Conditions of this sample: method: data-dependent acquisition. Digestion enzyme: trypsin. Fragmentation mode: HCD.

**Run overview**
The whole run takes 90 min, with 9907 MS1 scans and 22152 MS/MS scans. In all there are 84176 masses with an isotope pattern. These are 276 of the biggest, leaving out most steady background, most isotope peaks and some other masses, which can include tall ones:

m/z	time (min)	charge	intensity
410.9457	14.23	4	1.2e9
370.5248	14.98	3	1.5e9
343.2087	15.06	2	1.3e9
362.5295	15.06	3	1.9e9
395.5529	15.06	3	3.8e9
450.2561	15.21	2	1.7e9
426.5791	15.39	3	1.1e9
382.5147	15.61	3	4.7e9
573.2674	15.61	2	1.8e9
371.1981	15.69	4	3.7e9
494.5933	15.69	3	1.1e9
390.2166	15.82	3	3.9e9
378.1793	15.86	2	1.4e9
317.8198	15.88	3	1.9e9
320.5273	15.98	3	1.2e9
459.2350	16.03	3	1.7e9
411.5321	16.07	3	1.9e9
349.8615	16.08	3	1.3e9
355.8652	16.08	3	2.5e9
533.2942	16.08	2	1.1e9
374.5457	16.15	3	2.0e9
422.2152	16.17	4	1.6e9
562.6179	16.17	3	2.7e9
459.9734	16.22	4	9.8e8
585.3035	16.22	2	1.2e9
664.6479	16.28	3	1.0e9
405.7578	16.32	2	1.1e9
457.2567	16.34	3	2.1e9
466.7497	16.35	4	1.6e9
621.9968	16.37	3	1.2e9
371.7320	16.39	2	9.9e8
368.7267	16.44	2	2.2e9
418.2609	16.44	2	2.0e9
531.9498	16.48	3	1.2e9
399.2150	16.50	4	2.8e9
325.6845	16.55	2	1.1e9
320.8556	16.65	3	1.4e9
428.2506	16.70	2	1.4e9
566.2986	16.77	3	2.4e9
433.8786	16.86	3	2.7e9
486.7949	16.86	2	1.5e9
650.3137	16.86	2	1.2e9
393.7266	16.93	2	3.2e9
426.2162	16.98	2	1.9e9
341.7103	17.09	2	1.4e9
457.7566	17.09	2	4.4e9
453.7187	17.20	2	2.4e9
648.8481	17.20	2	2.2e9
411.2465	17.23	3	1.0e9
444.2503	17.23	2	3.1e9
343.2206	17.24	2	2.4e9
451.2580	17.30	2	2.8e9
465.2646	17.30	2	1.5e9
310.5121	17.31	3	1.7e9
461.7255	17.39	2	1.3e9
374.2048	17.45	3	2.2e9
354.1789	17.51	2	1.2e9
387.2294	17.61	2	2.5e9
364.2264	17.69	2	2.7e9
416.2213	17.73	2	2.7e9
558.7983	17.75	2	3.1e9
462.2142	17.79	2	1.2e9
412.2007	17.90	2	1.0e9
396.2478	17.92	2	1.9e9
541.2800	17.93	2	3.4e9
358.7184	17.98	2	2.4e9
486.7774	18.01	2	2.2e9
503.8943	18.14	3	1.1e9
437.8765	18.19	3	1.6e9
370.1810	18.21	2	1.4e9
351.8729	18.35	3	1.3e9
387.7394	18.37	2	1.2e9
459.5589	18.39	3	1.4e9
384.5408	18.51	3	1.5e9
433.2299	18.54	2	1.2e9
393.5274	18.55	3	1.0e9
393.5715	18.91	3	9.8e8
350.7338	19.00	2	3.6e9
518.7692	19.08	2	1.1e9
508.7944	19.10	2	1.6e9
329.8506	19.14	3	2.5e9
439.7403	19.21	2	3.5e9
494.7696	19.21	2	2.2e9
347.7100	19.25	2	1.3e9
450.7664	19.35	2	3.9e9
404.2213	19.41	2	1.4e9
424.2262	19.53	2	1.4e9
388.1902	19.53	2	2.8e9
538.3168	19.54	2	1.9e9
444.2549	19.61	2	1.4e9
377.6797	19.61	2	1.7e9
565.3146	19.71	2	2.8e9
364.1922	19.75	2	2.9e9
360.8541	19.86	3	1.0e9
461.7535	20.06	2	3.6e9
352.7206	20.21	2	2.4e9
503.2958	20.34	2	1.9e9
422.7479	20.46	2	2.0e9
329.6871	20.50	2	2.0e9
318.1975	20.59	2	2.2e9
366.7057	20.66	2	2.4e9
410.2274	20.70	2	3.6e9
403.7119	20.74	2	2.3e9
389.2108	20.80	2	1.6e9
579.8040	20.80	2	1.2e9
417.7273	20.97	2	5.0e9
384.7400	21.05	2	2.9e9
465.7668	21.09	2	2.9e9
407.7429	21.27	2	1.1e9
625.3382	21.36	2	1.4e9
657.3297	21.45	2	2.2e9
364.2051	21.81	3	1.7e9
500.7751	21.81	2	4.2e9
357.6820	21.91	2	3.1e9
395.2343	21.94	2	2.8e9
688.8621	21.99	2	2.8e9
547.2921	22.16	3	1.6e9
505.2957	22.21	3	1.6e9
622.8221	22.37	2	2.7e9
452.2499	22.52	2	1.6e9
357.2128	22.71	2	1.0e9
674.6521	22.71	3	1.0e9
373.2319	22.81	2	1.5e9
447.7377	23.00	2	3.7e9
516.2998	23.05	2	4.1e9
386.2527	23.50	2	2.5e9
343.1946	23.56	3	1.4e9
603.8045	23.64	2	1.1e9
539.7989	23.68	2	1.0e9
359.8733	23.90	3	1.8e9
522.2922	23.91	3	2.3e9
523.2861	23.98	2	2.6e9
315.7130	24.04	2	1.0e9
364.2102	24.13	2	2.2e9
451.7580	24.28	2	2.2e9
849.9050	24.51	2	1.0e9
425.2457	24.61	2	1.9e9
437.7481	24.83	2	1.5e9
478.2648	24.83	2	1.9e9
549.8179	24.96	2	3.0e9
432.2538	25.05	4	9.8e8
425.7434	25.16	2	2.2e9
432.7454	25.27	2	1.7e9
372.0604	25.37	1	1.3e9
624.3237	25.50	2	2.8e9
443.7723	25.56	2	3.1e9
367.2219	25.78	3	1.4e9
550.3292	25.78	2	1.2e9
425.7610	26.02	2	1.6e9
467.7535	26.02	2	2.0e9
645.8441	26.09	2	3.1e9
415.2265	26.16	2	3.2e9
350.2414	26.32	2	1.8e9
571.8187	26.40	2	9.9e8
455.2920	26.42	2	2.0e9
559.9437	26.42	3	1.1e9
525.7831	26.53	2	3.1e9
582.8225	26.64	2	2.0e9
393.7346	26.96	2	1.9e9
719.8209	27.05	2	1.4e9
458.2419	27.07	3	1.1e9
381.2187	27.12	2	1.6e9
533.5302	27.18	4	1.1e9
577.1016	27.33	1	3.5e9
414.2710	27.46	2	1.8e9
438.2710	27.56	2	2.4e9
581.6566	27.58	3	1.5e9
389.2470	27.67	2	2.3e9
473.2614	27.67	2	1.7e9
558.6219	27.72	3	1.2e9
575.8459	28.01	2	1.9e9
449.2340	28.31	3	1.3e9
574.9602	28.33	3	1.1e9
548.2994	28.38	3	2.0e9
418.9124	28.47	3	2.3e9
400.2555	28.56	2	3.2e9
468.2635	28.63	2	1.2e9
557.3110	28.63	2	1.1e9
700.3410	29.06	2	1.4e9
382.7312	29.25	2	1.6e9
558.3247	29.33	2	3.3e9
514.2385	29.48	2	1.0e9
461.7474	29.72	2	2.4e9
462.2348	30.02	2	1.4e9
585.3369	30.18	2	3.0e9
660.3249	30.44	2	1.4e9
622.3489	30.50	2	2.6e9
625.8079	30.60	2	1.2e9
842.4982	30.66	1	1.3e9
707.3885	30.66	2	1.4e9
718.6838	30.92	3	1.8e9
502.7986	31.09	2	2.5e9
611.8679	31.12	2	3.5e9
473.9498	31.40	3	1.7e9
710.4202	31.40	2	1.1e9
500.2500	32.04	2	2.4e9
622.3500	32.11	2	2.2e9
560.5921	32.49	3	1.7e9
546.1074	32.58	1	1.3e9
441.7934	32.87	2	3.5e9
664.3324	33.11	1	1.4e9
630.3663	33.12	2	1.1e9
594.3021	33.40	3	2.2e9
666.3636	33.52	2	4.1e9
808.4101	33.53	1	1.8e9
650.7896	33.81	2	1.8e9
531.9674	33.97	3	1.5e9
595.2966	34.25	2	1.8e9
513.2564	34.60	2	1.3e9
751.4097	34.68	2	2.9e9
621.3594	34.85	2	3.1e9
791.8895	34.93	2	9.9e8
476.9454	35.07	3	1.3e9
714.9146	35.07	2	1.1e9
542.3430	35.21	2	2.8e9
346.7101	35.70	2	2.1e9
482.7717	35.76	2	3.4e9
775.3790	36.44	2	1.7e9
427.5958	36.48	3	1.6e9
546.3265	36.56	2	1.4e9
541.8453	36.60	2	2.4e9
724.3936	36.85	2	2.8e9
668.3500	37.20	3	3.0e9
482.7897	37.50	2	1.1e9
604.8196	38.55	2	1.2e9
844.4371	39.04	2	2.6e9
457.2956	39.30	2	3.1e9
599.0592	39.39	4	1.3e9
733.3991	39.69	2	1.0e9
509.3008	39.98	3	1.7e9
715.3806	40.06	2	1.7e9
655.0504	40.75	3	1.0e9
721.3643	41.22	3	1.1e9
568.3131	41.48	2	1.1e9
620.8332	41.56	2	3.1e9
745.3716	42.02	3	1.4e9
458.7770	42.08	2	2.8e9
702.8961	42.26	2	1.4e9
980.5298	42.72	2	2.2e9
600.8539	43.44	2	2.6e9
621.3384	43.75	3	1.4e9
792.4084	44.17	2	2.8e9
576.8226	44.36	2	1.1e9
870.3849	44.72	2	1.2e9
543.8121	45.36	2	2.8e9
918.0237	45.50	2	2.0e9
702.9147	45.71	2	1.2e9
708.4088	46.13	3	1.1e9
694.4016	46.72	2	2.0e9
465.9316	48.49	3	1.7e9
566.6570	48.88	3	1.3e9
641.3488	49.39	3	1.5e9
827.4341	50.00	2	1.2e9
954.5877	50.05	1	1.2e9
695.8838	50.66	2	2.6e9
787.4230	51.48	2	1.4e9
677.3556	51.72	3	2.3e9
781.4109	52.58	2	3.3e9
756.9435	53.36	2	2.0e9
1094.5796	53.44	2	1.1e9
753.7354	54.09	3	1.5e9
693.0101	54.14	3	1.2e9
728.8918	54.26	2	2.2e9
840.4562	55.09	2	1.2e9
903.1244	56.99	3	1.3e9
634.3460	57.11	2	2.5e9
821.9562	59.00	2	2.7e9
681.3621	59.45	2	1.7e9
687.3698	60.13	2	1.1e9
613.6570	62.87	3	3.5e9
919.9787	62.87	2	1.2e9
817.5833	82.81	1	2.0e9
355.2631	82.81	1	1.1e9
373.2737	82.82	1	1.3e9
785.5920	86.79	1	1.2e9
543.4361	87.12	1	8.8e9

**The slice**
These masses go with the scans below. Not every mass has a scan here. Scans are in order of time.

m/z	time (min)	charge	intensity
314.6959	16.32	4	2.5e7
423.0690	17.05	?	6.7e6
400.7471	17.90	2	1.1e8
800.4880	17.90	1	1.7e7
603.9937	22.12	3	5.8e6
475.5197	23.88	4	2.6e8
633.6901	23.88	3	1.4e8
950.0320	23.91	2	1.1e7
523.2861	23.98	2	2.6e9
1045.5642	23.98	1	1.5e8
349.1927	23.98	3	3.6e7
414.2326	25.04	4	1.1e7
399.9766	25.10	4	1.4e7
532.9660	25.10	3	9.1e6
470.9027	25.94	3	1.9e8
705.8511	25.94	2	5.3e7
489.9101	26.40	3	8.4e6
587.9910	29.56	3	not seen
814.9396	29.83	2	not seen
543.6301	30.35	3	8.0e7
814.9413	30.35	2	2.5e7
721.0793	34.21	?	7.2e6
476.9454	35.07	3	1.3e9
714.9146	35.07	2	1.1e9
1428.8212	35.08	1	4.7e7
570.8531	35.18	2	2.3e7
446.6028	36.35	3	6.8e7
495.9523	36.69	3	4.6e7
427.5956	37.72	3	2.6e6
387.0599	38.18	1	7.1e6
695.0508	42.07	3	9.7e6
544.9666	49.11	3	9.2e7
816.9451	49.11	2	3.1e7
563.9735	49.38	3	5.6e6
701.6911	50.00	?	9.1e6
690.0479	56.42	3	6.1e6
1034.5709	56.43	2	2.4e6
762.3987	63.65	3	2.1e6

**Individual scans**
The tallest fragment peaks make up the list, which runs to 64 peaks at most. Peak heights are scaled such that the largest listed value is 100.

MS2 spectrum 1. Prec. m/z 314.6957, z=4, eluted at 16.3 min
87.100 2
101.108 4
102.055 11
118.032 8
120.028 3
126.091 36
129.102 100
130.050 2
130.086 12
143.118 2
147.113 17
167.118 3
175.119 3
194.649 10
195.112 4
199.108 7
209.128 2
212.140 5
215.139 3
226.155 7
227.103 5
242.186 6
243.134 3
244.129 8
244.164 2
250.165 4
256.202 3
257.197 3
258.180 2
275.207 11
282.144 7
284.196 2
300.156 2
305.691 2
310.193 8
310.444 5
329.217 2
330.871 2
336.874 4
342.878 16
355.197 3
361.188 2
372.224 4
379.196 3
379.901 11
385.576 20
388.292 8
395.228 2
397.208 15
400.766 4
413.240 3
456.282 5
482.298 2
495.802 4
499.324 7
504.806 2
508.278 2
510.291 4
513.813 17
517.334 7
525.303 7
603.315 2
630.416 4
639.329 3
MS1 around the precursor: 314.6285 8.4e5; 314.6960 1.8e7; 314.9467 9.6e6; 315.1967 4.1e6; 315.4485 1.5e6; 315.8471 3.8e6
Fragment matches:
y(1)+ +K 147.113
y(2)+ +K 275.207
y(3)+ +L 388.292
y(3)++ 194.649
y(4)+ +E 517.334
y(5)+ +L 630.416
y(6)++ +K[Acetyl] 400.766
y(8)++ +PE 513.813
y(8)+++ 342.878
y(9)+++ +K 385.576
y(1)-H2O+ 129.102
y(1)-NH3+ 130.086
y(2)-H2O+ 257.197
y(2)-NH3+ 258.180
y(4)-H2O+ 499.324
y(4)-H2O++ 250.165
y(7)-H2O++ 456.282
y(8)-H2O++ 504.806
b(2)-H2O+ 212.140
p-H2O++++ 310.193
internal KPE 355.197
internal PEK[Acetyl]-H2O 379.196
internal EK[Acetyl]L-H2O 395.228
internal PEK[Acetyl] 397.208
internal EK[Acetyl]L 413.240
internal PEK[Acetyl]L 510.291
internal KPEK[Acetyl] 525.303
K immonium 101.108
E immonium 102.055
K(ac)-NH3 immonium 126.091
K(ac) immonium 143.118
p-H2O++++ iso1 310.444
Peptide candidates:
  TKPEK[Acetyl]LELKK: weak
  TKPEK[Acetyl]IEIKK: weak

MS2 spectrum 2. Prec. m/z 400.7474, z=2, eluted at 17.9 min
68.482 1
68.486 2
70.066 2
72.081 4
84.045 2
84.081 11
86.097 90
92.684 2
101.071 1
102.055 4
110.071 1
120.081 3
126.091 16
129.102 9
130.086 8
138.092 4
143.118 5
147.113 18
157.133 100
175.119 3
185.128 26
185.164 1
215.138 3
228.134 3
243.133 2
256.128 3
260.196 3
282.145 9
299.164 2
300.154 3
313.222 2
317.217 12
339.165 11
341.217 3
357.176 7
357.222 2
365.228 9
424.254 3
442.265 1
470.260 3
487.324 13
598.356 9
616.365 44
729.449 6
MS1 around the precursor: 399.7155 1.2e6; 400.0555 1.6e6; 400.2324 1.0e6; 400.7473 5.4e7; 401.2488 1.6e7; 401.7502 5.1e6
Fragment matches:
y(1)+ +K 147.113
y(2)+ +I 260.196
y(3)+ +G 317.217
y(4)+ +K[Acetyl] 487.324
y(5)+ +E 616.365
y(6)+ +L 729.449
y(6)++ 365.228
b(2)+ +AL 185.128
y(1)-H2O+ 129.102
y(1)-NH3+ 130.086
y(5)-H2O+ 598.356
a(2)+ 157.133
internal LE-CO 215.138
internal K[Acetyl]G 228.134
internal LE 243.133
internal EK[Acetyl]-H2O 282.145
internal EK[Acetyl] 300.154
internal EK[Acetyl]G-H2O 339.165
internal K[Acetyl]GI 341.217
internal EK[Acetyl]G 357.176
internal LEK[Acetyl]G 470.260
E-H2O immonium 84.045
K-NH3 immonium 84.081
L/I immonium 86.097
E immonium 102.055
K(ac)-NH3 immonium 126.091
K(ac) immonium 143.118
Peptide candidates:
  ALEK[Acetyl]GIK: strong

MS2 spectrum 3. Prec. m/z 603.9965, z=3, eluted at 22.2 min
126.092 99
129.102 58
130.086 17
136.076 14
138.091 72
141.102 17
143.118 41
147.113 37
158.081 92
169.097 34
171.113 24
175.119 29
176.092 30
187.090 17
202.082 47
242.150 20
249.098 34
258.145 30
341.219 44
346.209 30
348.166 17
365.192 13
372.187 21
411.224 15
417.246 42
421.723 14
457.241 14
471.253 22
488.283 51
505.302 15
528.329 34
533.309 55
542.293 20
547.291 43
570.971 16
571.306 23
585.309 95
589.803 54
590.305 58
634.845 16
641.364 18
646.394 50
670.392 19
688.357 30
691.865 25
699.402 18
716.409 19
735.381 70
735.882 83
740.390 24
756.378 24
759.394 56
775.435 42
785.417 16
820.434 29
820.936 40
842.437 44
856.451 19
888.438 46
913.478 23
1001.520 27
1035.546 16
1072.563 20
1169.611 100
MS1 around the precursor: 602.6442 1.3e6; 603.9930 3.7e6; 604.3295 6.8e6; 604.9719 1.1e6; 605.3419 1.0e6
Fragment matches:
y(1)+ +R 175.119
y(4)+ +PQK 528.329
y(5)+ +C[Carbamidomethyl] 688.357
y(6)+ +A 759.394
y(7)+ +E 888.438
y(8)+ +L 1001.520
y(9)+ +A 1072.563
y(10)+ +P 1169.611
y(10)++ 585.309
y(11)++ +V 634.845
y(12)++ +N 691.865
y(13)++ +S 735.381
y(14)++ +K[Acetyl] 820.434
y(14)+++ 547.291
y(15)+++ +A 570.971
b(2)+ +VA 171.113
b(3)+ +K[Acetyl] 341.219
b(5)+ +SN 542.293
b(6)+ +V 641.364
b(4)-NH3+ 411.224
a(2)+ 143.118
internal K[Acetyl]SN 372.187
internal K[Acetyl]SNV 471.253
K(ac)-NH3 immonium 126.092
y(15)+++ iso1 571.306
y(13)++ iso1 735.882
y(14)++ iso1 820.936
Peptide candidates:
  VAK[Acetyl]SNVPALEAC[Carbamidomethyl]PQKR: strong

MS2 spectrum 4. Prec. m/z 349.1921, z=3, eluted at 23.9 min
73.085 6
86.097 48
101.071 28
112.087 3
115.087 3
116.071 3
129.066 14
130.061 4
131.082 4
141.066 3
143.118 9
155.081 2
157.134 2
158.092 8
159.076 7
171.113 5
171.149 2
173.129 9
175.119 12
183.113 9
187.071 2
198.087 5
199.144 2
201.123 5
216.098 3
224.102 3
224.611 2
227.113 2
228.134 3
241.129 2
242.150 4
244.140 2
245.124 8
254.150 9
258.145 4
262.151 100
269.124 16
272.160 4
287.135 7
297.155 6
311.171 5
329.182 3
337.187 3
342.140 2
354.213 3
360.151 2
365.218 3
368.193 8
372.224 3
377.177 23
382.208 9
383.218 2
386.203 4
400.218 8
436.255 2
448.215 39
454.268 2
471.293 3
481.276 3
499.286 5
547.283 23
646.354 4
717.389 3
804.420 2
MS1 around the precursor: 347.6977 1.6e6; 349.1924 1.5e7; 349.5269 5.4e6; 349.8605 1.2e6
Fragment matches:
y(1)+ +R 175.119
y(2)+ +S 262.151
y(3)+ +D 377.177
y(4)+ +A 448.215
y(4)++ 224.611
y(5)+ +V 547.283
y(6)+ +V 646.354
y(7)+ +A 717.389
y(8)+ +S 804.420
b(2)+ +GA 129.066
b(3)+ +L 242.150
b(4)+ +S 329.182
b(5)+ +A 400.218
b(6)+ +V 499.286
y(1)-NH3+ 158.092
y(2)-H2O+ 244.140
y(2)-NH3+ 245.124
y(3)-NH3+ 360.151
y(4)-NH3++ 216.098
b(4)-H2O+ 311.171
b(5)-H2O+ 382.208
b(6)-H2O+ 481.276
a(2)+ 101.071
a(5)+ 372.224
a(6)+ 471.293
internal SA-CO 131.082
internal SA-H2O 141.066
internal AV-CO 143.118
internal SA 159.076
internal AV 171.113
internal VV-CO 171.149
internal LS-CO 173.129
internal LS-H2O 183.113
internal AD 187.071
internal VV 199.144
internal LS 201.123
internal ALS-H2O 254.150
internal SAV 258.145
internal ALS 272.160
L/I immonium 86.097
R-NH3 immonium 112.087
Peptide candidates:
  GALSAVVADSR: very strong

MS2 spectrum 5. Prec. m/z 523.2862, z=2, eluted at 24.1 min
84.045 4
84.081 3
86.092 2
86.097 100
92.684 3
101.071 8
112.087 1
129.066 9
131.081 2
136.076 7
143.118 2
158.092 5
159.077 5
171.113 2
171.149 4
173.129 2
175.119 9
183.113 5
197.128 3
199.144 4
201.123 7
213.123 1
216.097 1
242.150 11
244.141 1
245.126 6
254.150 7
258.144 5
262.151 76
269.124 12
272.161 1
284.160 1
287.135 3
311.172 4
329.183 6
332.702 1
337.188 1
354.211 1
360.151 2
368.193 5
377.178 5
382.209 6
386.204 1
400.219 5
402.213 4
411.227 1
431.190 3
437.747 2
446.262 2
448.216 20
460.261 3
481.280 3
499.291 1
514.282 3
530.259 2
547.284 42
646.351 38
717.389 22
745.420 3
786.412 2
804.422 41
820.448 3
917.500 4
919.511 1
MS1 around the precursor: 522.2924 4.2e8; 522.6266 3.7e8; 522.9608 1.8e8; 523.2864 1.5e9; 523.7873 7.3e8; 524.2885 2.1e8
Same neutral mass as scan 4, in a different charge state and at about the same time. Recurring here: scan 4's y(1)+, y(2)+, y(3)+, y(4)+, y(5)+, y(6)+, y(7)+ and y(8)+.
Fragment matches:
y(1)+ +R 175.119
y(2)+ +S 262.151
y(3)+ +D 377.178
y(4)+ +A 448.216
y(5)+ +V 547.284
y(6)+ +V 646.351
y(7)+ +A 717.389
y(8)+ +S 804.422
y(9)+ +L 917.500
b(2)+ +GA 129.066
b(3)+ +L 242.150
b(4)+ +S 329.183
b(5)+ +A 400.219
b(6)+ +V 499.291
y(1)-NH3+ 158.092
y(2)-H2O+ 244.141
y(2)-NH3+ 245.126
y(3)-NH3+ 360.151
y(4)-NH3+ 431.190
y(5)-NH3+ 530.259
y(8)-H2O+ 786.412
b(4)-H2O+ 311.172
b(5)-H2O+ 382.209
b(6)-H2O+ 481.280
a(2)+ 101.071
p-H2O++ 514.282
internal SA-CO 131.081
internal AV-CO 143.118
internal SA 159.077
internal AV 171.113
internal VV-CO 171.149
internal LS-CO 173.129
internal LS-H2O 183.113
internal VV 199.144
internal LS 201.123
internal ALS-H2O 254.150
internal SAV 258.144
internal ALS 272.161
L/I immonium 86.097
R-NH3 immonium 112.087
Peptide candidates:
  GALSAVVADSR: very strong

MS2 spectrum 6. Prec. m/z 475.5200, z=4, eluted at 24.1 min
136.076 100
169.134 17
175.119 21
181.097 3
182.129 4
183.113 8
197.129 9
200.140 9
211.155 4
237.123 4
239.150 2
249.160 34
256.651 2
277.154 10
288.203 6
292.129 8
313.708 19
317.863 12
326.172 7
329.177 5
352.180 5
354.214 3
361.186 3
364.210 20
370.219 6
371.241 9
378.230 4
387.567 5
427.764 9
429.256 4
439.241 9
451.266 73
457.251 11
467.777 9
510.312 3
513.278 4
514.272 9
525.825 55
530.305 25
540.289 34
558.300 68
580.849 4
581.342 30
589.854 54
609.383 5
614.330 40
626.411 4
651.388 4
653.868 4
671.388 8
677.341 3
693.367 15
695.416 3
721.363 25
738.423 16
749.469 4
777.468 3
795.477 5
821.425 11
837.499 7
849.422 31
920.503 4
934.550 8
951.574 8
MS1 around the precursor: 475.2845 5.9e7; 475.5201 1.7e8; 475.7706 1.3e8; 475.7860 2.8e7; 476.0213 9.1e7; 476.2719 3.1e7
Fragment matches:
y(1)+ +R 175.119
y(3)+ +PV 371.241
y(5)+ +VR 626.411
y(5)++ 313.708
y(6)++ +E 378.230
y(7)++ +V 427.764
y(8)+ +P 951.574
y(8)+++ 317.863
y(9)++ +V 525.825
y(10)++ +Q 589.854
y(11)++ +Y 671.388
b(4)+ 370.219
b(5)+ +S 457.251
b(6)+ +T 558.300
b(7)+ +Y 721.363
b(7)++ 361.186
b(8)+ +Q 849.422
y(3)-NH3+ 354.214
y(4)-NH3+ 510.312
y(5)-NH3+ 609.383
y(6)-NH3+ 738.423
y(7)-NH3+ 837.499
y(8)-NH3+ 934.550
y(8)-NH3++ 467.777
y(10)-H2O++ 580.849
y(10)-NH3++ 581.342
b(2)-NH3+ 239.150
b(5)-H2O+ 439.241
b(6)-H2O+ 540.289
b(7)-H2O++ 352.180
b(10)-H2O++ 514.272
a(5)+ 429.256
a(6)+ 530.305
a(7)+ 693.367
a(8)+ 821.425
internal VP-CO 169.134
internal VP 197.129
internal YQ 292.129
internal PVE 326.172
Y immonium 136.076
Peptide candidates:
  RVGGSTYQVPVEVRPVR: very strong

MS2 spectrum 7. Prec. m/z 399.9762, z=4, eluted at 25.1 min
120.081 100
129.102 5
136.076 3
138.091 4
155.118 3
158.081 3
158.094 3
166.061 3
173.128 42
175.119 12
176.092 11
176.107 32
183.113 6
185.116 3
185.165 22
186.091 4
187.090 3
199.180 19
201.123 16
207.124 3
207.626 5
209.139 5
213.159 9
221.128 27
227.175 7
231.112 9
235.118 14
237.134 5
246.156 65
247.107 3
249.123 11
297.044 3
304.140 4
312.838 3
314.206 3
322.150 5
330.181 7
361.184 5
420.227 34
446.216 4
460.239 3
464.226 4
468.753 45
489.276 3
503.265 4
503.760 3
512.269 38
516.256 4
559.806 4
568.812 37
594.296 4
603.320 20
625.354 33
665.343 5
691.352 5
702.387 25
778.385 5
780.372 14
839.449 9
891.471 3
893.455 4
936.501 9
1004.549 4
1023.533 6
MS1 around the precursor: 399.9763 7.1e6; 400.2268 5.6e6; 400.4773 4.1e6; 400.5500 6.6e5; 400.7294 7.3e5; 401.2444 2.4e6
Fragment matches:
y(1)+ +R 175.119
y(2)+ +A 246.156
y(3)+ +D 361.184
y(4)+ +K 489.276
y(5)+ +N 603.320
y(6)+ +V 702.387
y(7)+ +H 839.449
y(7)++ 420.227
y(8)+ +P 936.501
y(8)++ 468.753
y(8)+++ 312.838
y(9)+ +S 1023.533
y(9)++ 512.269
y(10)++ +I 568.812
y(11)++ +L 625.354
b(2)+ +FT 249.123
y(1)-NH3+ 158.094
y(8)-NH3++ 460.239
y(9)-H2O++ 503.265
y(9)-NH3++ 503.760
y(10)-H2O++ 559.806
b(2)-H2O+ 231.112
b(3)-H2O+ 330.181
a(2)+ 221.128
internal TV-CO 173.128
internal TV-H2O 183.113
internal VL-CO 185.165
internal LI-CO 199.180
internal TV 201.123
internal PH-CO 207.124
internal HV-CO 209.139
internal VL 213.159
internal LI 227.175
internal PH 235.118
internal HV 237.134
internal SPH-H2O 304.140
internal TVL 314.206
internal SPH 322.150
internal PHVNKD 691.352
F immonium 120.081
Peptide candidates:
  FTVLISPHVNKDAR: very strong

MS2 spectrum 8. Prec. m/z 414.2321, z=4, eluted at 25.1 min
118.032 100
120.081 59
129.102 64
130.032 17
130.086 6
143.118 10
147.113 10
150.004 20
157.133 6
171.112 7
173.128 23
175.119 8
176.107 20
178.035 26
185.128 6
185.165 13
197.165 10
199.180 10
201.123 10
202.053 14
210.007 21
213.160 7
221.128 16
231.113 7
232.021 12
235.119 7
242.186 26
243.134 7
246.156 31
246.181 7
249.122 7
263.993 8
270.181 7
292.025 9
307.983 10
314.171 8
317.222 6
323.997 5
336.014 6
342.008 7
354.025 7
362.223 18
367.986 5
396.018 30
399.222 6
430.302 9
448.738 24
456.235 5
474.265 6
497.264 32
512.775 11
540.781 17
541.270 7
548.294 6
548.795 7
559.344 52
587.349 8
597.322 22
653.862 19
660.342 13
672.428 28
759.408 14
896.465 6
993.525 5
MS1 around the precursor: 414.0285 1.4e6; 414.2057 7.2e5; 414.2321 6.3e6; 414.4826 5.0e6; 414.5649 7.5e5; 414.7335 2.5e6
Fragment matches:
y(1)+ +R 175.119
y(2)+ +A 246.156
y(5)+ +NK[Carbamidomethyl]D 660.342
y(6)+ +V 759.408
y(7)+ +H 896.465
y(7)++ 448.738
y(8)+ +P 993.525
y(8)++ 497.264
y(9)++ +S 540.781
y(10)++ +I 597.322
y(11)++ +L 653.862
b(2)+ +FT 249.122
b(2)-H2O+ 231.113
a(2)+ 221.128
F immonium 120.081
Peptide candidates:
  FTVLISPHVNK[Carbamidomethyl]DAR: weak
  FTVLISPHVNKD[Carbamidomethyl]AR: very weak

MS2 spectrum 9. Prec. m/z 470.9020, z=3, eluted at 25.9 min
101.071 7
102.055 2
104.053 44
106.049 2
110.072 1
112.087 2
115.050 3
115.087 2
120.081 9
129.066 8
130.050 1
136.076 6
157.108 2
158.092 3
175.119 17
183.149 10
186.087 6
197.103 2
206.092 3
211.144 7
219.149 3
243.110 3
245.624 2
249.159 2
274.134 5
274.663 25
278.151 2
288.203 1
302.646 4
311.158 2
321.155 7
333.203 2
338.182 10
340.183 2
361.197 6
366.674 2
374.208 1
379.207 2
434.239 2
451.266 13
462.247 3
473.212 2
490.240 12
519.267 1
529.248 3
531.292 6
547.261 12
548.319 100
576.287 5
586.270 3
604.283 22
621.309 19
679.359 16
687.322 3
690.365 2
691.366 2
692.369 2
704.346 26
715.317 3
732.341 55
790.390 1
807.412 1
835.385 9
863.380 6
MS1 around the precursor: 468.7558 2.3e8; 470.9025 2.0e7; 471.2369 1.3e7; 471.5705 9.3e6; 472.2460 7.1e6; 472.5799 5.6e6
Fragment matches:
y(1)+ +R 175.119
y(2)+ +Y 338.182
y(3)+ +L 451.266
y(4)+ +P 548.319
y(4)++ 274.663
y(5)+ +M 679.359
y(5)++ 340.183
y(6)+ +Q 807.412
b(3)+ +RGF 361.197
b(4)+ +E 490.240
b(4)++ 245.624
b(5)+ +G 547.261
b(5)++ 274.134
b(6)+ +G 604.283
b(6)++ 302.646
b(7)+ +Q 732.341
b(7)++ 366.674
b(8)+ +M 863.380
y(1)-H2O+ 157.108
y(1)-NH3+ 158.092
y(2)-NH3+ 321.155
y(3)-NH3+ 434.239
y(4)-NH3+ 531.292
y(6)-NH3+ 790.390
b(2)-NH3+ 197.103
b(4)-NH3+ 473.212
b(5)-H2O+ 529.248
b(6)-H2O+ 586.270
b(7)-NH3+ 715.317
a(3)+ 333.203
a(4)+ 462.247
a(5)+ 519.267
a(6)+ 576.287
a(7)+ 704.346
a(8)+ 835.385
internal GG 115.050
internal PL-CO 183.149
internal GQ 186.087
internal PL 211.144
internal GGQ 243.110
internal PLY 374.208
Q immonium 101.071
E immonium 102.055
M immonium 104.053
R-NH3 immonium 112.087
F immonium 120.081
Y immonium 136.076
Peptide candidates:
  RGFEGGQMPLYR: strong

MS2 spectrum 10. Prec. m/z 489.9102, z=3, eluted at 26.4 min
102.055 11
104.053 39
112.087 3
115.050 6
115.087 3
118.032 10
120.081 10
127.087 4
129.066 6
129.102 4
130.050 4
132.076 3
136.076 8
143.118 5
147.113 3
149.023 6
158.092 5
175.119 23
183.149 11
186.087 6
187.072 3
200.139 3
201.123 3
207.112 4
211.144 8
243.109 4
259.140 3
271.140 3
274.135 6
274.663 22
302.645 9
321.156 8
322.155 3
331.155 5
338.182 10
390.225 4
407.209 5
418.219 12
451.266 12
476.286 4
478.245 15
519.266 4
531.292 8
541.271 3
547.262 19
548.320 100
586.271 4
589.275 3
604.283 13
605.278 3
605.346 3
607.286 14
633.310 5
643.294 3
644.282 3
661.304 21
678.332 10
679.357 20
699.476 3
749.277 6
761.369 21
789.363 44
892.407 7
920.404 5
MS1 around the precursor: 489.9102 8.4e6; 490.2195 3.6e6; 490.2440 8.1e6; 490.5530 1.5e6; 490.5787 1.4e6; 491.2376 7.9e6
Against scan 9, the neutral mass is about 57.02 Da heavier. Shared peaks include that scan's y(1)+, y(2)+, y(3)+, y(4)+, y(4)++ and y(5)+. Moved by the same mass, divided by the ion's charge: scan 9's b(3)+ to 418.219, b(4)+ to 547.262, b(4)++ to 274.135, b(5)+ to 604.283, b(5)++ to 302.645.
Fragment matches:
y(1)+ +R 175.119
y(2)+ +Y 338.182
y(3)+ +L 451.266
y(4)+ +P 548.320
y(4)++ 274.663
y(5)+ +M 679.357
b(3)+ +[Carbamidomethyl]-RGF 418.219
b(4)+ +E 547.262
b(4)++ 274.135
b(5)+ +G 604.283
b(5)++ 302.645
b(6)+ +G 661.304
b(6)++ 331.155
b(7)+ +Q 789.363
b(8)+ +M 920.404
y(1)-NH3+ 158.092
y(2)-NH3+ 321.156
y(4)-NH3+ 531.292
b(5)-H2O+ 586.271
b(6)-H2O+ 643.294
b(6)-NH3+ 644.282
b(6)-H2O++ 322.155
a(3)+ 390.225
a(4)+ 519.266
a(6)+ 633.310
a(7)+ 761.369
a(8)+ 892.407
internal GG 115.050
internal PL-CO 183.149
internal GQ 186.087
internal EG 187.072
internal PL 211.144
internal GGQ 243.109
E immonium 102.055
M immonium 104.053
R-NH3 immonium 112.087
F immonium 120.081
Y immonium 136.076
Peptide candidates:
  [Carbamidomethyl]-RGFEGGQMPLYR: moderate
  [Carbamidomethyl]-RGFEGGQMPIYR: very weak

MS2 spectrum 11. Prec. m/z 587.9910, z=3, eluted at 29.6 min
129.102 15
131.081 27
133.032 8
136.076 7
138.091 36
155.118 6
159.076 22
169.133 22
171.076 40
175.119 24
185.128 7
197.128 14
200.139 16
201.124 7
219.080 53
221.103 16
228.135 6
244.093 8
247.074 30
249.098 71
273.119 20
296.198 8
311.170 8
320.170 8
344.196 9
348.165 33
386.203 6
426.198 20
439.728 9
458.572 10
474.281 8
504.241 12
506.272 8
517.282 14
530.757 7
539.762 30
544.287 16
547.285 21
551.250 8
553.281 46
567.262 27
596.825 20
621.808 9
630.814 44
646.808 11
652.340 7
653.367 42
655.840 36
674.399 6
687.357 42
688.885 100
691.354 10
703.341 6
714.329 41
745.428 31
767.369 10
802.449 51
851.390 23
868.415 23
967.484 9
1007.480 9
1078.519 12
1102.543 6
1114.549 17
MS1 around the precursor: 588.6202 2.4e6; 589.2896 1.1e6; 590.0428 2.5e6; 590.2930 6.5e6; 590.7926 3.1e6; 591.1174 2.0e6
Fragment matches:
y(1)+ +R 175.119
y(4)+ +GER 517.282
y(8)++ 547.285
y(9)++ +V 596.825
y(10)++ +L 653.367
y(11)++ +A 688.885
y(12)++ +I 745.428
y(13)++ +N 802.449
b(2)+ +SA 159.076
b(3)+ +N 273.119
b(4)+ +I 386.203
a(2)+ 131.081
Y immonium 136.076
Peptide candidates:
  SANIALVLYK[Carbamidomethyl]DGERR: weak
  SANIALVLYKD[Carbamidomethyl]GERR: very weak

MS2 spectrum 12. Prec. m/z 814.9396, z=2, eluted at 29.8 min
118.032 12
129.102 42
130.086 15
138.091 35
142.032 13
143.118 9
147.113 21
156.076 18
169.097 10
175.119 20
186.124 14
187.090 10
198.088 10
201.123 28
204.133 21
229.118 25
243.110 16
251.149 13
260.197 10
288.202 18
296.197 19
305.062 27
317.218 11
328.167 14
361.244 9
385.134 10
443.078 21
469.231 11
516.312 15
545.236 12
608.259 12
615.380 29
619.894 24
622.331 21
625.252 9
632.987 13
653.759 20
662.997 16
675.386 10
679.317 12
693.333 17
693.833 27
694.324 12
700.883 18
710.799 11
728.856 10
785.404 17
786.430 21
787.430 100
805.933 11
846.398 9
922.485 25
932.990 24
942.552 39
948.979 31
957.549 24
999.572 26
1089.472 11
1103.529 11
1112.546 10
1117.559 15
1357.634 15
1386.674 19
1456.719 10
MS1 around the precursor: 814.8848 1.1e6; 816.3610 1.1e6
Fragment matches:
y(1)+ +K 147.113
y(2)+ +L 260.197
y(3)+ +T 361.244
y(8)+ 942.552
y(12)++ 700.883
b(2)+ +VE 229.118
y(1)-H2O+ 129.102
y(1)-NH3+ 130.086
a(2)+ 201.123
p-H2O++ 805.933
Peptide candidates:
  VEGDTK[Carbamidomethyl]PELELTLK: very weak
  VEGD[Carbamidomethyl]TKPELELTLK: very weak

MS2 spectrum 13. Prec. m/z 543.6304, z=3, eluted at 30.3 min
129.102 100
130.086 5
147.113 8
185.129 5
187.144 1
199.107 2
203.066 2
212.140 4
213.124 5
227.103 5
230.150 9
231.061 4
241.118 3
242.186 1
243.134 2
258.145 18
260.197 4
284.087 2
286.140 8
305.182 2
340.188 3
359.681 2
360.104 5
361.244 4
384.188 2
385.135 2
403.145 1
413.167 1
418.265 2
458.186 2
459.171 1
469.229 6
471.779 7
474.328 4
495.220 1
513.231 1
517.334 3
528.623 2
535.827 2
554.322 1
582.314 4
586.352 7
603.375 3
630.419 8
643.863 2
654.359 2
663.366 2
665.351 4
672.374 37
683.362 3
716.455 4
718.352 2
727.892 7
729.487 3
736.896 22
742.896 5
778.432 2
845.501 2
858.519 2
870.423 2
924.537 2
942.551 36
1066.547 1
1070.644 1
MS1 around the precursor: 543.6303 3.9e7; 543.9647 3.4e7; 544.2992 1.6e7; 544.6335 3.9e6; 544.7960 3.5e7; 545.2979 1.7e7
Fragment matches:
y(1)+ +K 147.113
y(2)+ +L 260.197
y(3)+ +T 361.244
y(4)+ +L 474.328
y(5)+ +E 603.375
y(6)+ +L 716.455
y(7)+ +E 845.501
y(8)+ +P 942.551
y(8)++ 471.779
y(9)+ +K 1070.644
y(9)++ 535.827
y(10)++ +T 586.352
y(11)++ +D 643.863
y(12)++ +G 672.374
y(13)++ +E 736.896
b(2)+ +[Carbamidomethyl]-VE 286.140
b(4)+ +GD 458.186
y(1)-NH3+ 130.086
y(2)-H2O+ 242.186
y(8)-H2O+ 924.537
y(12)-H2O++ 663.366
y(13)-H2O++ 727.892
a(1)+ 129.102
a(2)+ 258.145
internal PE-CO 199.107
internal TK-H2O 212.140
internal PE 227.103
internal TK 230.150
internal EL 243.134
internal PEL 340.188
internal EGDT 403.145
internal PELE 469.229
internal PELEL 582.314
internal PELELT 683.362
Peptide candidates:
  [Carbamidomethyl]-VEGDTKPELELTLK: strong

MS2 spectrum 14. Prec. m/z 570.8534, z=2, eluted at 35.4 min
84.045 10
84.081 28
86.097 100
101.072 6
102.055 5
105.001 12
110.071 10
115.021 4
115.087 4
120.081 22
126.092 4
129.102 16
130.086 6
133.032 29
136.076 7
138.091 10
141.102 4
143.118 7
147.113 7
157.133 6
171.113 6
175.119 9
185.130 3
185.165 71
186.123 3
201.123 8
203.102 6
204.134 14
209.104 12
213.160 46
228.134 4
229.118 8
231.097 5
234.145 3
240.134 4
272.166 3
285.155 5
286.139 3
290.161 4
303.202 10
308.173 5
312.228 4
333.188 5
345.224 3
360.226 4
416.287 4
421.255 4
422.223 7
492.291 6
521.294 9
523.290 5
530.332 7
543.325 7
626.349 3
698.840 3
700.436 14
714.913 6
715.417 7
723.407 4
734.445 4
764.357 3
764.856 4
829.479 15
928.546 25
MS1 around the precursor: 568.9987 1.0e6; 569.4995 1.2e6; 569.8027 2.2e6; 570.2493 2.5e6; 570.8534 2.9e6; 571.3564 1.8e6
Fragment matches: none made
Peptide candidates: unidentified

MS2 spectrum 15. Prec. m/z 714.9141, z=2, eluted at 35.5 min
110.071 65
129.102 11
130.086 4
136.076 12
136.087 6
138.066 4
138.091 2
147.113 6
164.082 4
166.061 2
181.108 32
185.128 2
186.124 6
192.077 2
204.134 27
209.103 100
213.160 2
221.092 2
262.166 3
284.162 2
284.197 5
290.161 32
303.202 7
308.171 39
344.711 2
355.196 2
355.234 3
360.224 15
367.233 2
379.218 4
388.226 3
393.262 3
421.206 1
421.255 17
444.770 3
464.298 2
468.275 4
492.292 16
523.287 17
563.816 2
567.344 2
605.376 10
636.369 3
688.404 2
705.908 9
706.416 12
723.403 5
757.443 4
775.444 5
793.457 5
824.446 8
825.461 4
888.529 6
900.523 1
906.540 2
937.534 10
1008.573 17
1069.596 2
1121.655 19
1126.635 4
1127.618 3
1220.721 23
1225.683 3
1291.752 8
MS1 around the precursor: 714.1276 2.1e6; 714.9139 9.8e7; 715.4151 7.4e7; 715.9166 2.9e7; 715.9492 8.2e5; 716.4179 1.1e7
Fragment matches:
y(1)+ +K 147.113
y(2)+ +G 204.134
y(3)+ +V 303.202
y(4)+ +G 360.224
y(5)+ +Y 523.287
y(6)+ +I 636.369
y(7)+ +S 723.403
y(8)+ +T 824.446
y(9)+ +L 937.534
y(10)+ +A 1008.573
y(11)+ +I 1121.655
y(12)+ +V 1220.721
y(13)+ +A 1291.752
b(2)+ +HA 209.103
b(3)+ +V 308.171
b(4)+ +I 421.255
b(5)+ +A 492.292
b(6)+ +L 605.376
b(8)+ +TS 793.457
b(9)+ +I 906.540
b(10)+ +Y 1069.596
b(11)++ +G 563.816
b(12)+ +V 1225.683
y(1)-H2O+ 129.102
y(1)-NH3+ 130.086
y(2)-H2O+ 186.124
b(3)-H2O+ 290.161
b(7)-H2O++ 344.711
b(8)-H2O+ 775.444
b(8)-H2O++ 388.226
b(9)-H2O+ 888.529
b(9)-H2O++ 444.770
a(2)+ 181.108
a(4)+ 393.262
a(5)+ 464.298
p-H2O++ 705.908
internal IA 185.128
internal VI 213.160
internal YG 221.092
internal AVI 284.197
internal AVIA 355.234
internal SIYG 421.206
H immonium 110.071
Y immonium 136.076
Peptide candidates:
  HAVIALTSIYGVGK: very strong

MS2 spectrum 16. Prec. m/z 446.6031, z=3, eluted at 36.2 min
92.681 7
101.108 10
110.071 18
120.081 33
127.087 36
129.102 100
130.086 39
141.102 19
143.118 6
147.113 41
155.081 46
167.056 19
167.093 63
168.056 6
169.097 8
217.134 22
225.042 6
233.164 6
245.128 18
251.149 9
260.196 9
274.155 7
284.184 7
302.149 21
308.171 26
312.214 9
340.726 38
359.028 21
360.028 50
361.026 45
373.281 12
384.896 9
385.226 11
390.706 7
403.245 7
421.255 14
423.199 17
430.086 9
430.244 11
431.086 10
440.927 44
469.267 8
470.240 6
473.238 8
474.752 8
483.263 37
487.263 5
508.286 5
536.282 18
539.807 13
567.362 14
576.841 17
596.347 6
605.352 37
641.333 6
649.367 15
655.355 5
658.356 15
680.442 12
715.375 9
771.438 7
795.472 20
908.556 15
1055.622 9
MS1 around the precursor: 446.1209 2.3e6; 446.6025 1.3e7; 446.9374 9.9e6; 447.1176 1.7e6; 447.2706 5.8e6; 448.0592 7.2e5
Fragment matches:
y(1)+ +K 147.113
y(2)+ +L 260.196
y(3)+ +L 373.281
y(4)+ +H[Carbamidomethyl] 567.362
y(4)++ 284.184
y(5)+ +L 680.442
y(5)++ 340.726
y(6)+ +D 795.472
y(7)+ +I 908.556
y(8)+ +F 1055.622
y(9)++ +P 576.841
y(9)+++ 384.896
y(10)++ +G 605.352
b(4)+ 430.244
b(6)+ +ID 658.356
b(7)+ +L 771.438
b(8)++ +H[Carbamidomethyl] 483.263
b(9)++ +L 539.807
b(10)++ +L 596.347
y(1)-H2O+ 129.102
y(1)-NH3+ 130.086
b(2)-NH3+ 169.097
b(6)-NH3+ 641.333
b(8)-NH3++ 474.752
a(1)+ 101.108
p-NH3+++ 440.927
internal GP-CO 127.087
internal GP 155.081
internal PF-CO 217.134
internal PF 245.128
internal GPF 302.149
internal LH[Carbamidomethyl] 308.171
internal LH[Carbamidomethyl]L 421.255
internal DLH[Carbamidomethyl] 423.199
internal PFID 473.238
internal IDLH[Carbamidomethyl] 536.282
H immonium 110.071
F immonium 120.081
Peptide candidates:
  KGPFIDLH[Carbamidomethyl]LLK: moderate

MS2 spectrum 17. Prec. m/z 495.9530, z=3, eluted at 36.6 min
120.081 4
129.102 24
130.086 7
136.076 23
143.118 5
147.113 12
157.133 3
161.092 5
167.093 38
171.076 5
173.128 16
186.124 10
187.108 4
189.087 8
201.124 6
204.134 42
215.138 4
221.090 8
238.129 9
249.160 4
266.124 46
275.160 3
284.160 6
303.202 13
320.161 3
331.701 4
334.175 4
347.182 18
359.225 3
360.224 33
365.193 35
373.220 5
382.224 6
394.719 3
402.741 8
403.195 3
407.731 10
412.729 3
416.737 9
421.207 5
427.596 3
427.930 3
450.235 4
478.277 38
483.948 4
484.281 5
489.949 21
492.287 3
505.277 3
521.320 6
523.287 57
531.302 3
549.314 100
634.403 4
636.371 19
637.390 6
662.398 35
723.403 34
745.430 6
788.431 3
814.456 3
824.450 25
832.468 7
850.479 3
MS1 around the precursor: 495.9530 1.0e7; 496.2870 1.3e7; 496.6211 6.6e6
Fragment matches:
y(1)+ +K 147.113
y(2)+ +G 204.134
y(3)+ +V 303.202
y(4)+ +G 360.224
y(5)+ +Y 523.287
y(6)+ +I 636.371
y(7)+ +S 723.403
y(8)+ +T 824.450
y(8)++ 412.729
b(2)+ +H[Carbamidomethyl]A 266.124
b(3)+ +V 365.193
b(4)+ +I 478.277
b(5)+ +A 549.314
b(5)++ 275.160
b(6)+ +L 662.398
b(6)++ 331.701
b(7)++ +T 382.224
b(8)+ +S 850.479
y(1)-H2O+ 129.102
y(1)-NH3+ 130.086
y(2)-H2O+ 186.124
y(2)-NH3+ 187.108
b(3)-H2O+ 347.182
b(5)-H2O+ 531.302
b(7)-H2O+ 745.430
b(7)-H2O++ 373.220
b(8)-H2O+ 832.468
b(8)-H2O++ 416.737
a(1)+ 167.093
a(2)+ 238.129
a(5)+ 521.320
a(6)+ 634.403
p-H2O+++ 489.949
internal TS-CO 161.092
internal TS-H2O 171.076
internal SI-CO 173.128
internal TS 189.087
internal SI 201.124
internal LT 215.138
internal YG 221.090
internal YGV 320.161
internal IYG 334.175
internal SIYG 421.207
Y immonium 136.076
Peptide candidates:
  H[Carbamidomethyl]AVIALTSIYGVGK: weak
  [Carbamidomethyl]-HAVIALTSIYGVGK: very weak

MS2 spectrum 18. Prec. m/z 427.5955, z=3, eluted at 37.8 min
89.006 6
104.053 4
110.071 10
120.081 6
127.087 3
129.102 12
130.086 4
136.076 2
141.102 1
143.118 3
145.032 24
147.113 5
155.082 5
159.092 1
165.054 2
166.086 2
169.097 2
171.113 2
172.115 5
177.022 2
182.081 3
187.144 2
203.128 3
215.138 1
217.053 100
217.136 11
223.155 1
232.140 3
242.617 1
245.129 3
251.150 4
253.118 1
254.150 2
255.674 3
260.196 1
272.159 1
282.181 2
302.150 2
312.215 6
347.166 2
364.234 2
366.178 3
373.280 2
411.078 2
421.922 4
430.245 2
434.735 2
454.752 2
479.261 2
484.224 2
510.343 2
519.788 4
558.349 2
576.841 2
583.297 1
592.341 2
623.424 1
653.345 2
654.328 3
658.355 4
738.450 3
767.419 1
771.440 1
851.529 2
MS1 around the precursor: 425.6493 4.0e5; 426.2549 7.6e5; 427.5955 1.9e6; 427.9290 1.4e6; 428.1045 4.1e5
Fragment matches:
y(1)+ +K 147.113
y(2)+ +L 260.196
y(3)+ +L 373.280
y(3)++ 187.144
y(4)+ +H 510.343
y(4)++ 255.674
y(5)+ +L 623.424
y(5)++ 312.215
y(6)+ +D 738.450
y(7)+ +I 851.529
y(10)++ +GPF 576.841
b(4)+ 430.245
b(6)+ +ID 658.355
b(7)+ +L 771.440
b(8)++ +H 454.752
y(1)-H2O+ 129.102
y(1)-NH3+ 130.086
b(2)-NH3+ 169.097
p-NH3+++ 421.922
internal GPF 302.150
internal LHL 364.234
internal DLH 366.178
internal IDLH 479.261
H immonium 110.071
F immonium 120.081
Peptide candidates:
  KGPFIDLHLLK: very strong

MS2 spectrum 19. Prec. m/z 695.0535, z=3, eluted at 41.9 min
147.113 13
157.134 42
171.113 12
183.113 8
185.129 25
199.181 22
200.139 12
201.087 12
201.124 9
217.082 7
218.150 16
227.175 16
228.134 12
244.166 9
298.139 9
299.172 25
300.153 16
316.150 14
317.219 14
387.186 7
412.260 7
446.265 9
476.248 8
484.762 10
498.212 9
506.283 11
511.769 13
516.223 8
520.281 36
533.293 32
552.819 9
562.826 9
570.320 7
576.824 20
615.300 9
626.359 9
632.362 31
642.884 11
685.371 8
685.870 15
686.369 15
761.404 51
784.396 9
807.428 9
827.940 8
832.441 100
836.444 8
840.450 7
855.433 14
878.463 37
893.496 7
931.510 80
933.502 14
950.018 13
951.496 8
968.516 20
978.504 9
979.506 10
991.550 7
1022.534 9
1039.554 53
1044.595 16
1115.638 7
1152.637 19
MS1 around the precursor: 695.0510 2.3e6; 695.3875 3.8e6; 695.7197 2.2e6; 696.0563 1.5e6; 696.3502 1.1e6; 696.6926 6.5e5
Fragment matches:
y(1)+ +K 147.113
y(2)+ +A 218.150
y(3)+ +V 317.219
y(4)+ +E 446.265
y(5)+ +S 533.293
y(6)+ +V 632.362
y(7)+ +E 761.404
y(8)+ +A 832.441
y(9)+ +V 931.510
y(10)+ +I 1044.595
y(11)+ +A 1115.638
y(15)++ 836.444
y(17)++ +NL 950.018
b(2)+ +AL 185.129
b(3)+ +N 299.172
b(4)+ +L 412.260
b(7)+ +QDK[Carbamidomethyl] 840.450
b(8)+ +Q 968.516
b(8)++ 484.762
b(9)+ +A 1039.554
b(9)++ 520.281
b(10)+ +I 1152.637
b(10)++ 576.824
b(11)++ +V 626.359
b(17)++ 933.502
y(2)-H2O+ 200.139
y(2)-NH3+ 201.124
y(15)-NH3++ 827.940
b(8)-NH3+ 951.496
b(8)-NH3++ 476.248
b(9)-NH3+ 1022.534
b(9)-NH3++ 511.769
a(2)+ 157.134
internal VA 171.113
internal AE 201.087
internal SE 217.082
internal LN 228.134
internal EVS-H2O 298.139
internal EVS 316.150
internal AEVS 387.186
Peptide candidates:
  ALNLQDK[Carbamidomethyl]QAIVAEVSEVAK: weak
  ALNLQD[Carbamidomethyl]KQAIVAEVSEVAK: very weak

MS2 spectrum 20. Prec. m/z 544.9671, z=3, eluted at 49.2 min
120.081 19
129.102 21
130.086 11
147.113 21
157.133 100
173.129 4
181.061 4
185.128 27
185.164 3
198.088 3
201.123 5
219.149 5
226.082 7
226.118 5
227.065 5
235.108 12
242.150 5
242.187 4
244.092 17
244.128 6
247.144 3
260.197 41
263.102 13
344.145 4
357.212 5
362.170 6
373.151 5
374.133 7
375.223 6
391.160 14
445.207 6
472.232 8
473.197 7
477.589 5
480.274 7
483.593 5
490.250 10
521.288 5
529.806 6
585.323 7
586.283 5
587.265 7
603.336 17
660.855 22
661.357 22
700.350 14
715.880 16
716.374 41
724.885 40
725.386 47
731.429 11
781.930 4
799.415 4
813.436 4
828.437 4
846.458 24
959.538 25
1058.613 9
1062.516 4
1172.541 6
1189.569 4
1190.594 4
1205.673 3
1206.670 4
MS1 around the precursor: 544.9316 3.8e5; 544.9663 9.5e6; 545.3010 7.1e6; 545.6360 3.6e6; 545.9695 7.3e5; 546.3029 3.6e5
Fragment matches:
y(1)+ +K 147.113
y(2)+ +L 260.197
y(3)+ +D 375.223
y(4)+ +D 490.250
y(5)+ +I 603.336
y(6)+ +K 731.429
y(7)+ +D 846.458
y(8)+ +I 959.538
y(8)++ 480.274
y(9)+ +V 1058.613
y(9)++ 529.806
y(10)+ +F 1205.673
y(11)++ +D 660.855
y(12)++ +Q 724.885
y(12)+++ 483.593
y(13)+++ +L 521.288
b(2)+ +AL 185.128
y(1)-H2O+ 129.102
y(1)-NH3+ 130.086
y(2)-H2O+ 242.187
y(3)-H2O+ 357.212
y(5)-H2O+ 585.323
y(12)-H2O++ 715.880
y(12)-NH3++ 716.374
a(2)+ 157.133
internal FV-CO 219.149
internal DF-CO 235.108
internal LQ 242.150
internal QD 244.092
internal DK 244.128
internal FV 247.144
internal DF 263.102
internal IDD 344.145
internal DFV 362.170
internal QDF 391.160
F immonium 120.081
y(11)++ iso1 661.357
y(12)++ iso1 725.386
y(10)+ iso1 1206.670
Peptide candidates:
  ALQDFVIDKIDDLK: very strong

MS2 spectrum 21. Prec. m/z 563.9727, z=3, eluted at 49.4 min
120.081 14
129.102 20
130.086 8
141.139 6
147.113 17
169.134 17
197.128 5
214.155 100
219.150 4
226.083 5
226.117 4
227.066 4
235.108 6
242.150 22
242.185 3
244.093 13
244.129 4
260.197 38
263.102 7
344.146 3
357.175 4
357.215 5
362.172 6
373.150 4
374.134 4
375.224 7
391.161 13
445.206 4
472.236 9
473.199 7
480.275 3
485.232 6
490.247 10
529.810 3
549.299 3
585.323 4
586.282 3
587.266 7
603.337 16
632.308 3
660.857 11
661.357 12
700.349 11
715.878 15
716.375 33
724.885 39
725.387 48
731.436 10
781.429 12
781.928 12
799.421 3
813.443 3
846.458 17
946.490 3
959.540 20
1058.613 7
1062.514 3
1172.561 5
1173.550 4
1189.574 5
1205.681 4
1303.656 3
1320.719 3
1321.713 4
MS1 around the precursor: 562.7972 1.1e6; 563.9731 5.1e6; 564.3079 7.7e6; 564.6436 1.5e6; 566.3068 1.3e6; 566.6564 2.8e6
Compared with scan 20, this peptide measures about 57.02 Da heavier. Shared peaks include scan 20's y(7)+, y(8)+, y(8)++, y(9)+, y(9)++, y(10)+, y(11)++ and y(12)++. Moved by the same mass: scan 20's b(2)+ to 242.150.
Fragment matches:
y(1)+ +K 147.113
y(2)+ +L 260.197
y(3)+ +D 375.224
y(4)+ +D 490.247
y(5)+ +I 603.337
y(6)+ +K 731.436
y(7)+ +D 846.458
y(8)+ +I 959.540
y(8)++ 480.275
y(9)+ +V 1058.613
y(9)++ 529.810
y(10)+ +F 1205.681
y(11)+ +D 1320.719
y(11)++ 660.857
y(12)++ +Q 724.885
y(13)++ +L 781.429
b(2)+ +[Carbamidomethyl]-AL 242.150
b(4)+ +QD 485.232
b(5)+ +F 632.308
y(1)-H2O+ 129.102
y(1)-NH3+ 130.086
y(2)-H2O+ 242.185
y(3)-H2O+ 357.215
y(4)-H2O+ 472.236
y(5)-H2O+ 585.323
y(12)-H2O++ 715.878
y(12)-NH3++ 716.375
a(2)+ 214.155
internal DF-CO 235.108
internal QD 244.093
internal DK 244.129
internal DF 263.102
internal IDD 344.146
internal LQD 357.175
internal DFV 362.172
internal QDF 391.161
F immonium 120.081
y(11)++ iso1 661.357
y(12)++ iso1 725.387
y(13)++ iso1 781.928
y(11)+ iso1 1321.713
Peptide candidates:
  [Carbamidomethyl]-ALQDFVIDKIDDLK: moderate

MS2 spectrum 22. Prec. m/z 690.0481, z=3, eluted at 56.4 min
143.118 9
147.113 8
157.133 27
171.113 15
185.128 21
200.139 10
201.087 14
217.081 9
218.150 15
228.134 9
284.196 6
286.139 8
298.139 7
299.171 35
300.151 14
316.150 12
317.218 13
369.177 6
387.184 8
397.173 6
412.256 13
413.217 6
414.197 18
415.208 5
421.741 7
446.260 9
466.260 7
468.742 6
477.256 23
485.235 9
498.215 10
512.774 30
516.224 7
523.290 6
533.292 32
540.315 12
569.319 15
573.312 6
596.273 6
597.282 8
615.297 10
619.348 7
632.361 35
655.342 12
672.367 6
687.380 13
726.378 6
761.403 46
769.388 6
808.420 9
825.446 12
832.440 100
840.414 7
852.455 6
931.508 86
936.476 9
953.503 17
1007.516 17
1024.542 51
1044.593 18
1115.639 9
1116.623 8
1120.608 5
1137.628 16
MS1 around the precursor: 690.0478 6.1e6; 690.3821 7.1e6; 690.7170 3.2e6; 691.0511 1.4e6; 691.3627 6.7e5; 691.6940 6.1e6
Fragment matches:
y(1)+ +K 147.113
y(2)+ +A 218.150
y(3)+ +V 317.218
y(4)+ +E 446.260
y(5)+ +S 533.292
y(6)+ +V 632.361
y(7)+ +E 761.403
y(8)+ +A 832.440
y(9)+ +V 931.508
y(9)++ 466.260
y(10)+ +I 1044.593
y(11)+ +A 1115.639
b(2)+ +AL 185.128
b(3)+ +N 299.171
b(4)+ +L 412.256
b(5)+ +Q 540.315
b(6)+ +D 655.342
b(7)+ +K[Acetyl] 825.446
b(8)+ +Q 953.503
b(8)++ 477.256
b(9)+ +A 1024.542
b(9)++ 512.774
b(10)+ +I 1137.628
b(10)++ 569.319
y(2)-H2O+ 200.139
b(5)-NH3+ 523.290
b(7)-NH3+ 808.420
b(8)-NH3+ 936.476
b(8)-NH3++ 468.742
b(9)-NH3+ 1007.516
b(10)-NH3+ 1120.608
a(2)+ 157.133
internal VA 171.113
internal AE 201.087
internal SE 217.081
internal LN 228.134
internal AIV 284.196
internal DK[Acetyl] 286.139
internal EVS-H2O 298.139
internal EVS 316.150
internal AEVS 387.184
internal QDK[Acetyl] 414.197
internal DK[Acetyl]QA 485.235
K(ac) immonium 143.118
Peptide candidates:
  ALNLQDK[Acetyl]QAIVAEVSEVAK: very strong

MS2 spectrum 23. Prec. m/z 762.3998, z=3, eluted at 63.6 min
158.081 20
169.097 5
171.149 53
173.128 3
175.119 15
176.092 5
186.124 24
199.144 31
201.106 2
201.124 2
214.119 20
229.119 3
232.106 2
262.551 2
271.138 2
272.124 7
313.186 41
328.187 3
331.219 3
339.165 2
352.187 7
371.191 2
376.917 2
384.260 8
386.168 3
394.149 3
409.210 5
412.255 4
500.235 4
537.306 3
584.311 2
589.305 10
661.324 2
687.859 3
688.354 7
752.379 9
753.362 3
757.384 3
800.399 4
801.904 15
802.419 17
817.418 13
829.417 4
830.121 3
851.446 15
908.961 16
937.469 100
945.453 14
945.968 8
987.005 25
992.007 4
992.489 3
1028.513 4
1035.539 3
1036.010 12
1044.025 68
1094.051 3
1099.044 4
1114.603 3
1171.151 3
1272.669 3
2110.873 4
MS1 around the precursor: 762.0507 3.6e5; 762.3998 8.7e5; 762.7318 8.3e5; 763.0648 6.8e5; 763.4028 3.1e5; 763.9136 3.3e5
Fragment matches:
y(1)+ +R 175.119
y(2)+ +R 331.219
y(4)+ +EE 589.305
y(6)+ +ID 817.418
y(6)++ 409.210
y(11)++ 687.859
y(12)++ +E 752.379
y(13)++ +V 801.904
y(14)++ +V 851.446
y(15)++ +D 908.961
y(16)++ +G 937.469
y(17)++ +V 987.005
y(18)++ +N 1044.025
b(2)+ +VV 199.144
b(3)+ +N 313.186
b(4)+ +V 412.255
b(6)+ +GD 584.311
y(6)-NH3+ 800.399
y(8)-NH3+ 1028.513
a(2)+ 171.149
a(4)+ 384.260
internal VN-CO 186.124
internal VE-CO 201.124
internal VN 214.119
internal VE 229.119
internal NVG 271.138
internal VGD 272.124
internal VVE 328.187
internal VGDV 371.191
internal NVGD 386.168
Peptide candidates:
  VVNVGDVVEVMVLDIDEERR: very strong

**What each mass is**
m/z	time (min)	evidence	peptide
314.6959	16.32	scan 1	TKPEK[Acetyl]LELKK (I or L uncertain)
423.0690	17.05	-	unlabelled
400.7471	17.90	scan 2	ALEK[Acetyl]GIK
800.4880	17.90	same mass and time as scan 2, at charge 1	ALEK[Acetyl]GIK
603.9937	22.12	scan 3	VAK[Acetyl]SNVPALEAC[Carbamidomethyl]PQKR
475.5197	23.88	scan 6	RVGGSTYQVPVEVRPVR
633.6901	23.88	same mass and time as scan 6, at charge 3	RVGGSTYQVPVEVRPVR
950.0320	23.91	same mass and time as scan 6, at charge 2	RVGGSTYQVPVEVRPVR
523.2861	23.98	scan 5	GALSAVVADSR
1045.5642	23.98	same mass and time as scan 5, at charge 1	GALSAVVADSR
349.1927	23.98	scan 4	GALSAVVADSR
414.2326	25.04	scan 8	FTVLISPHVNK[Carbamidomethyl]DAR (only a guess)
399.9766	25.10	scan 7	FTVLISPHVNKDAR
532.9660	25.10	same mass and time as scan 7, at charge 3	FTVLISPHVNKDAR
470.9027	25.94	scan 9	RGFEGGQMPLYR
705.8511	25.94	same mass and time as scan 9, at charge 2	RGFEGGQMPLYR
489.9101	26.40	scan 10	[Carbamidomethyl]-RGFEGGQMPLYR (uncertain)
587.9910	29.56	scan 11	SANIALVLYK[Carbamidomethyl]DGERR (only a guess)
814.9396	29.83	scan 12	VEGDTK[Carbamidomethyl]PELELTLK (only a guess)
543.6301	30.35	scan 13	[Carbamidomethyl]-VEGDTKPELELTLK
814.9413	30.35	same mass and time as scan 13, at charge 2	[Carbamidomethyl]-VEGDTKPELELTLK
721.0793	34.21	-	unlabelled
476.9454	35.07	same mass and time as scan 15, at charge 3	HAVIALTSIYGVGK
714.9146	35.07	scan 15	HAVIALTSIYGVGK
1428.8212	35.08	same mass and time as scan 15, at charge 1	HAVIALTSIYGVGK
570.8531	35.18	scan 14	unlabelled
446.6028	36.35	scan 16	KGPFIDLH[Carbamidomethyl]LLK (uncertain)
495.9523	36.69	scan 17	H[Carbamidomethyl]AVIALTSIYGVGK (only a guess)
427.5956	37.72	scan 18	KGPFIDLHLLK
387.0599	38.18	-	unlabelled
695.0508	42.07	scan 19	ALNLQDK[Carbamidomethyl]QAIVAEVSEVAK (only a guess)
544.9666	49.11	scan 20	ALQDFVIDKIDDLK
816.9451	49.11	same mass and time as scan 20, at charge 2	ALQDFVIDKIDDLK
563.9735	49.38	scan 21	[Carbamidomethyl]-ALQDFVIDKIDDLK (uncertain)
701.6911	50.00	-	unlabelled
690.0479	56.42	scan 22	ALNLQDK[Acetyl]QAIVAEVSEVAK
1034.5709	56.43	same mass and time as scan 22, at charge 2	ALNLQDK[Acetyl]QAIVAEVSEVAK
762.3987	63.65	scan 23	VVNVGDVVEVMVLDIDEERR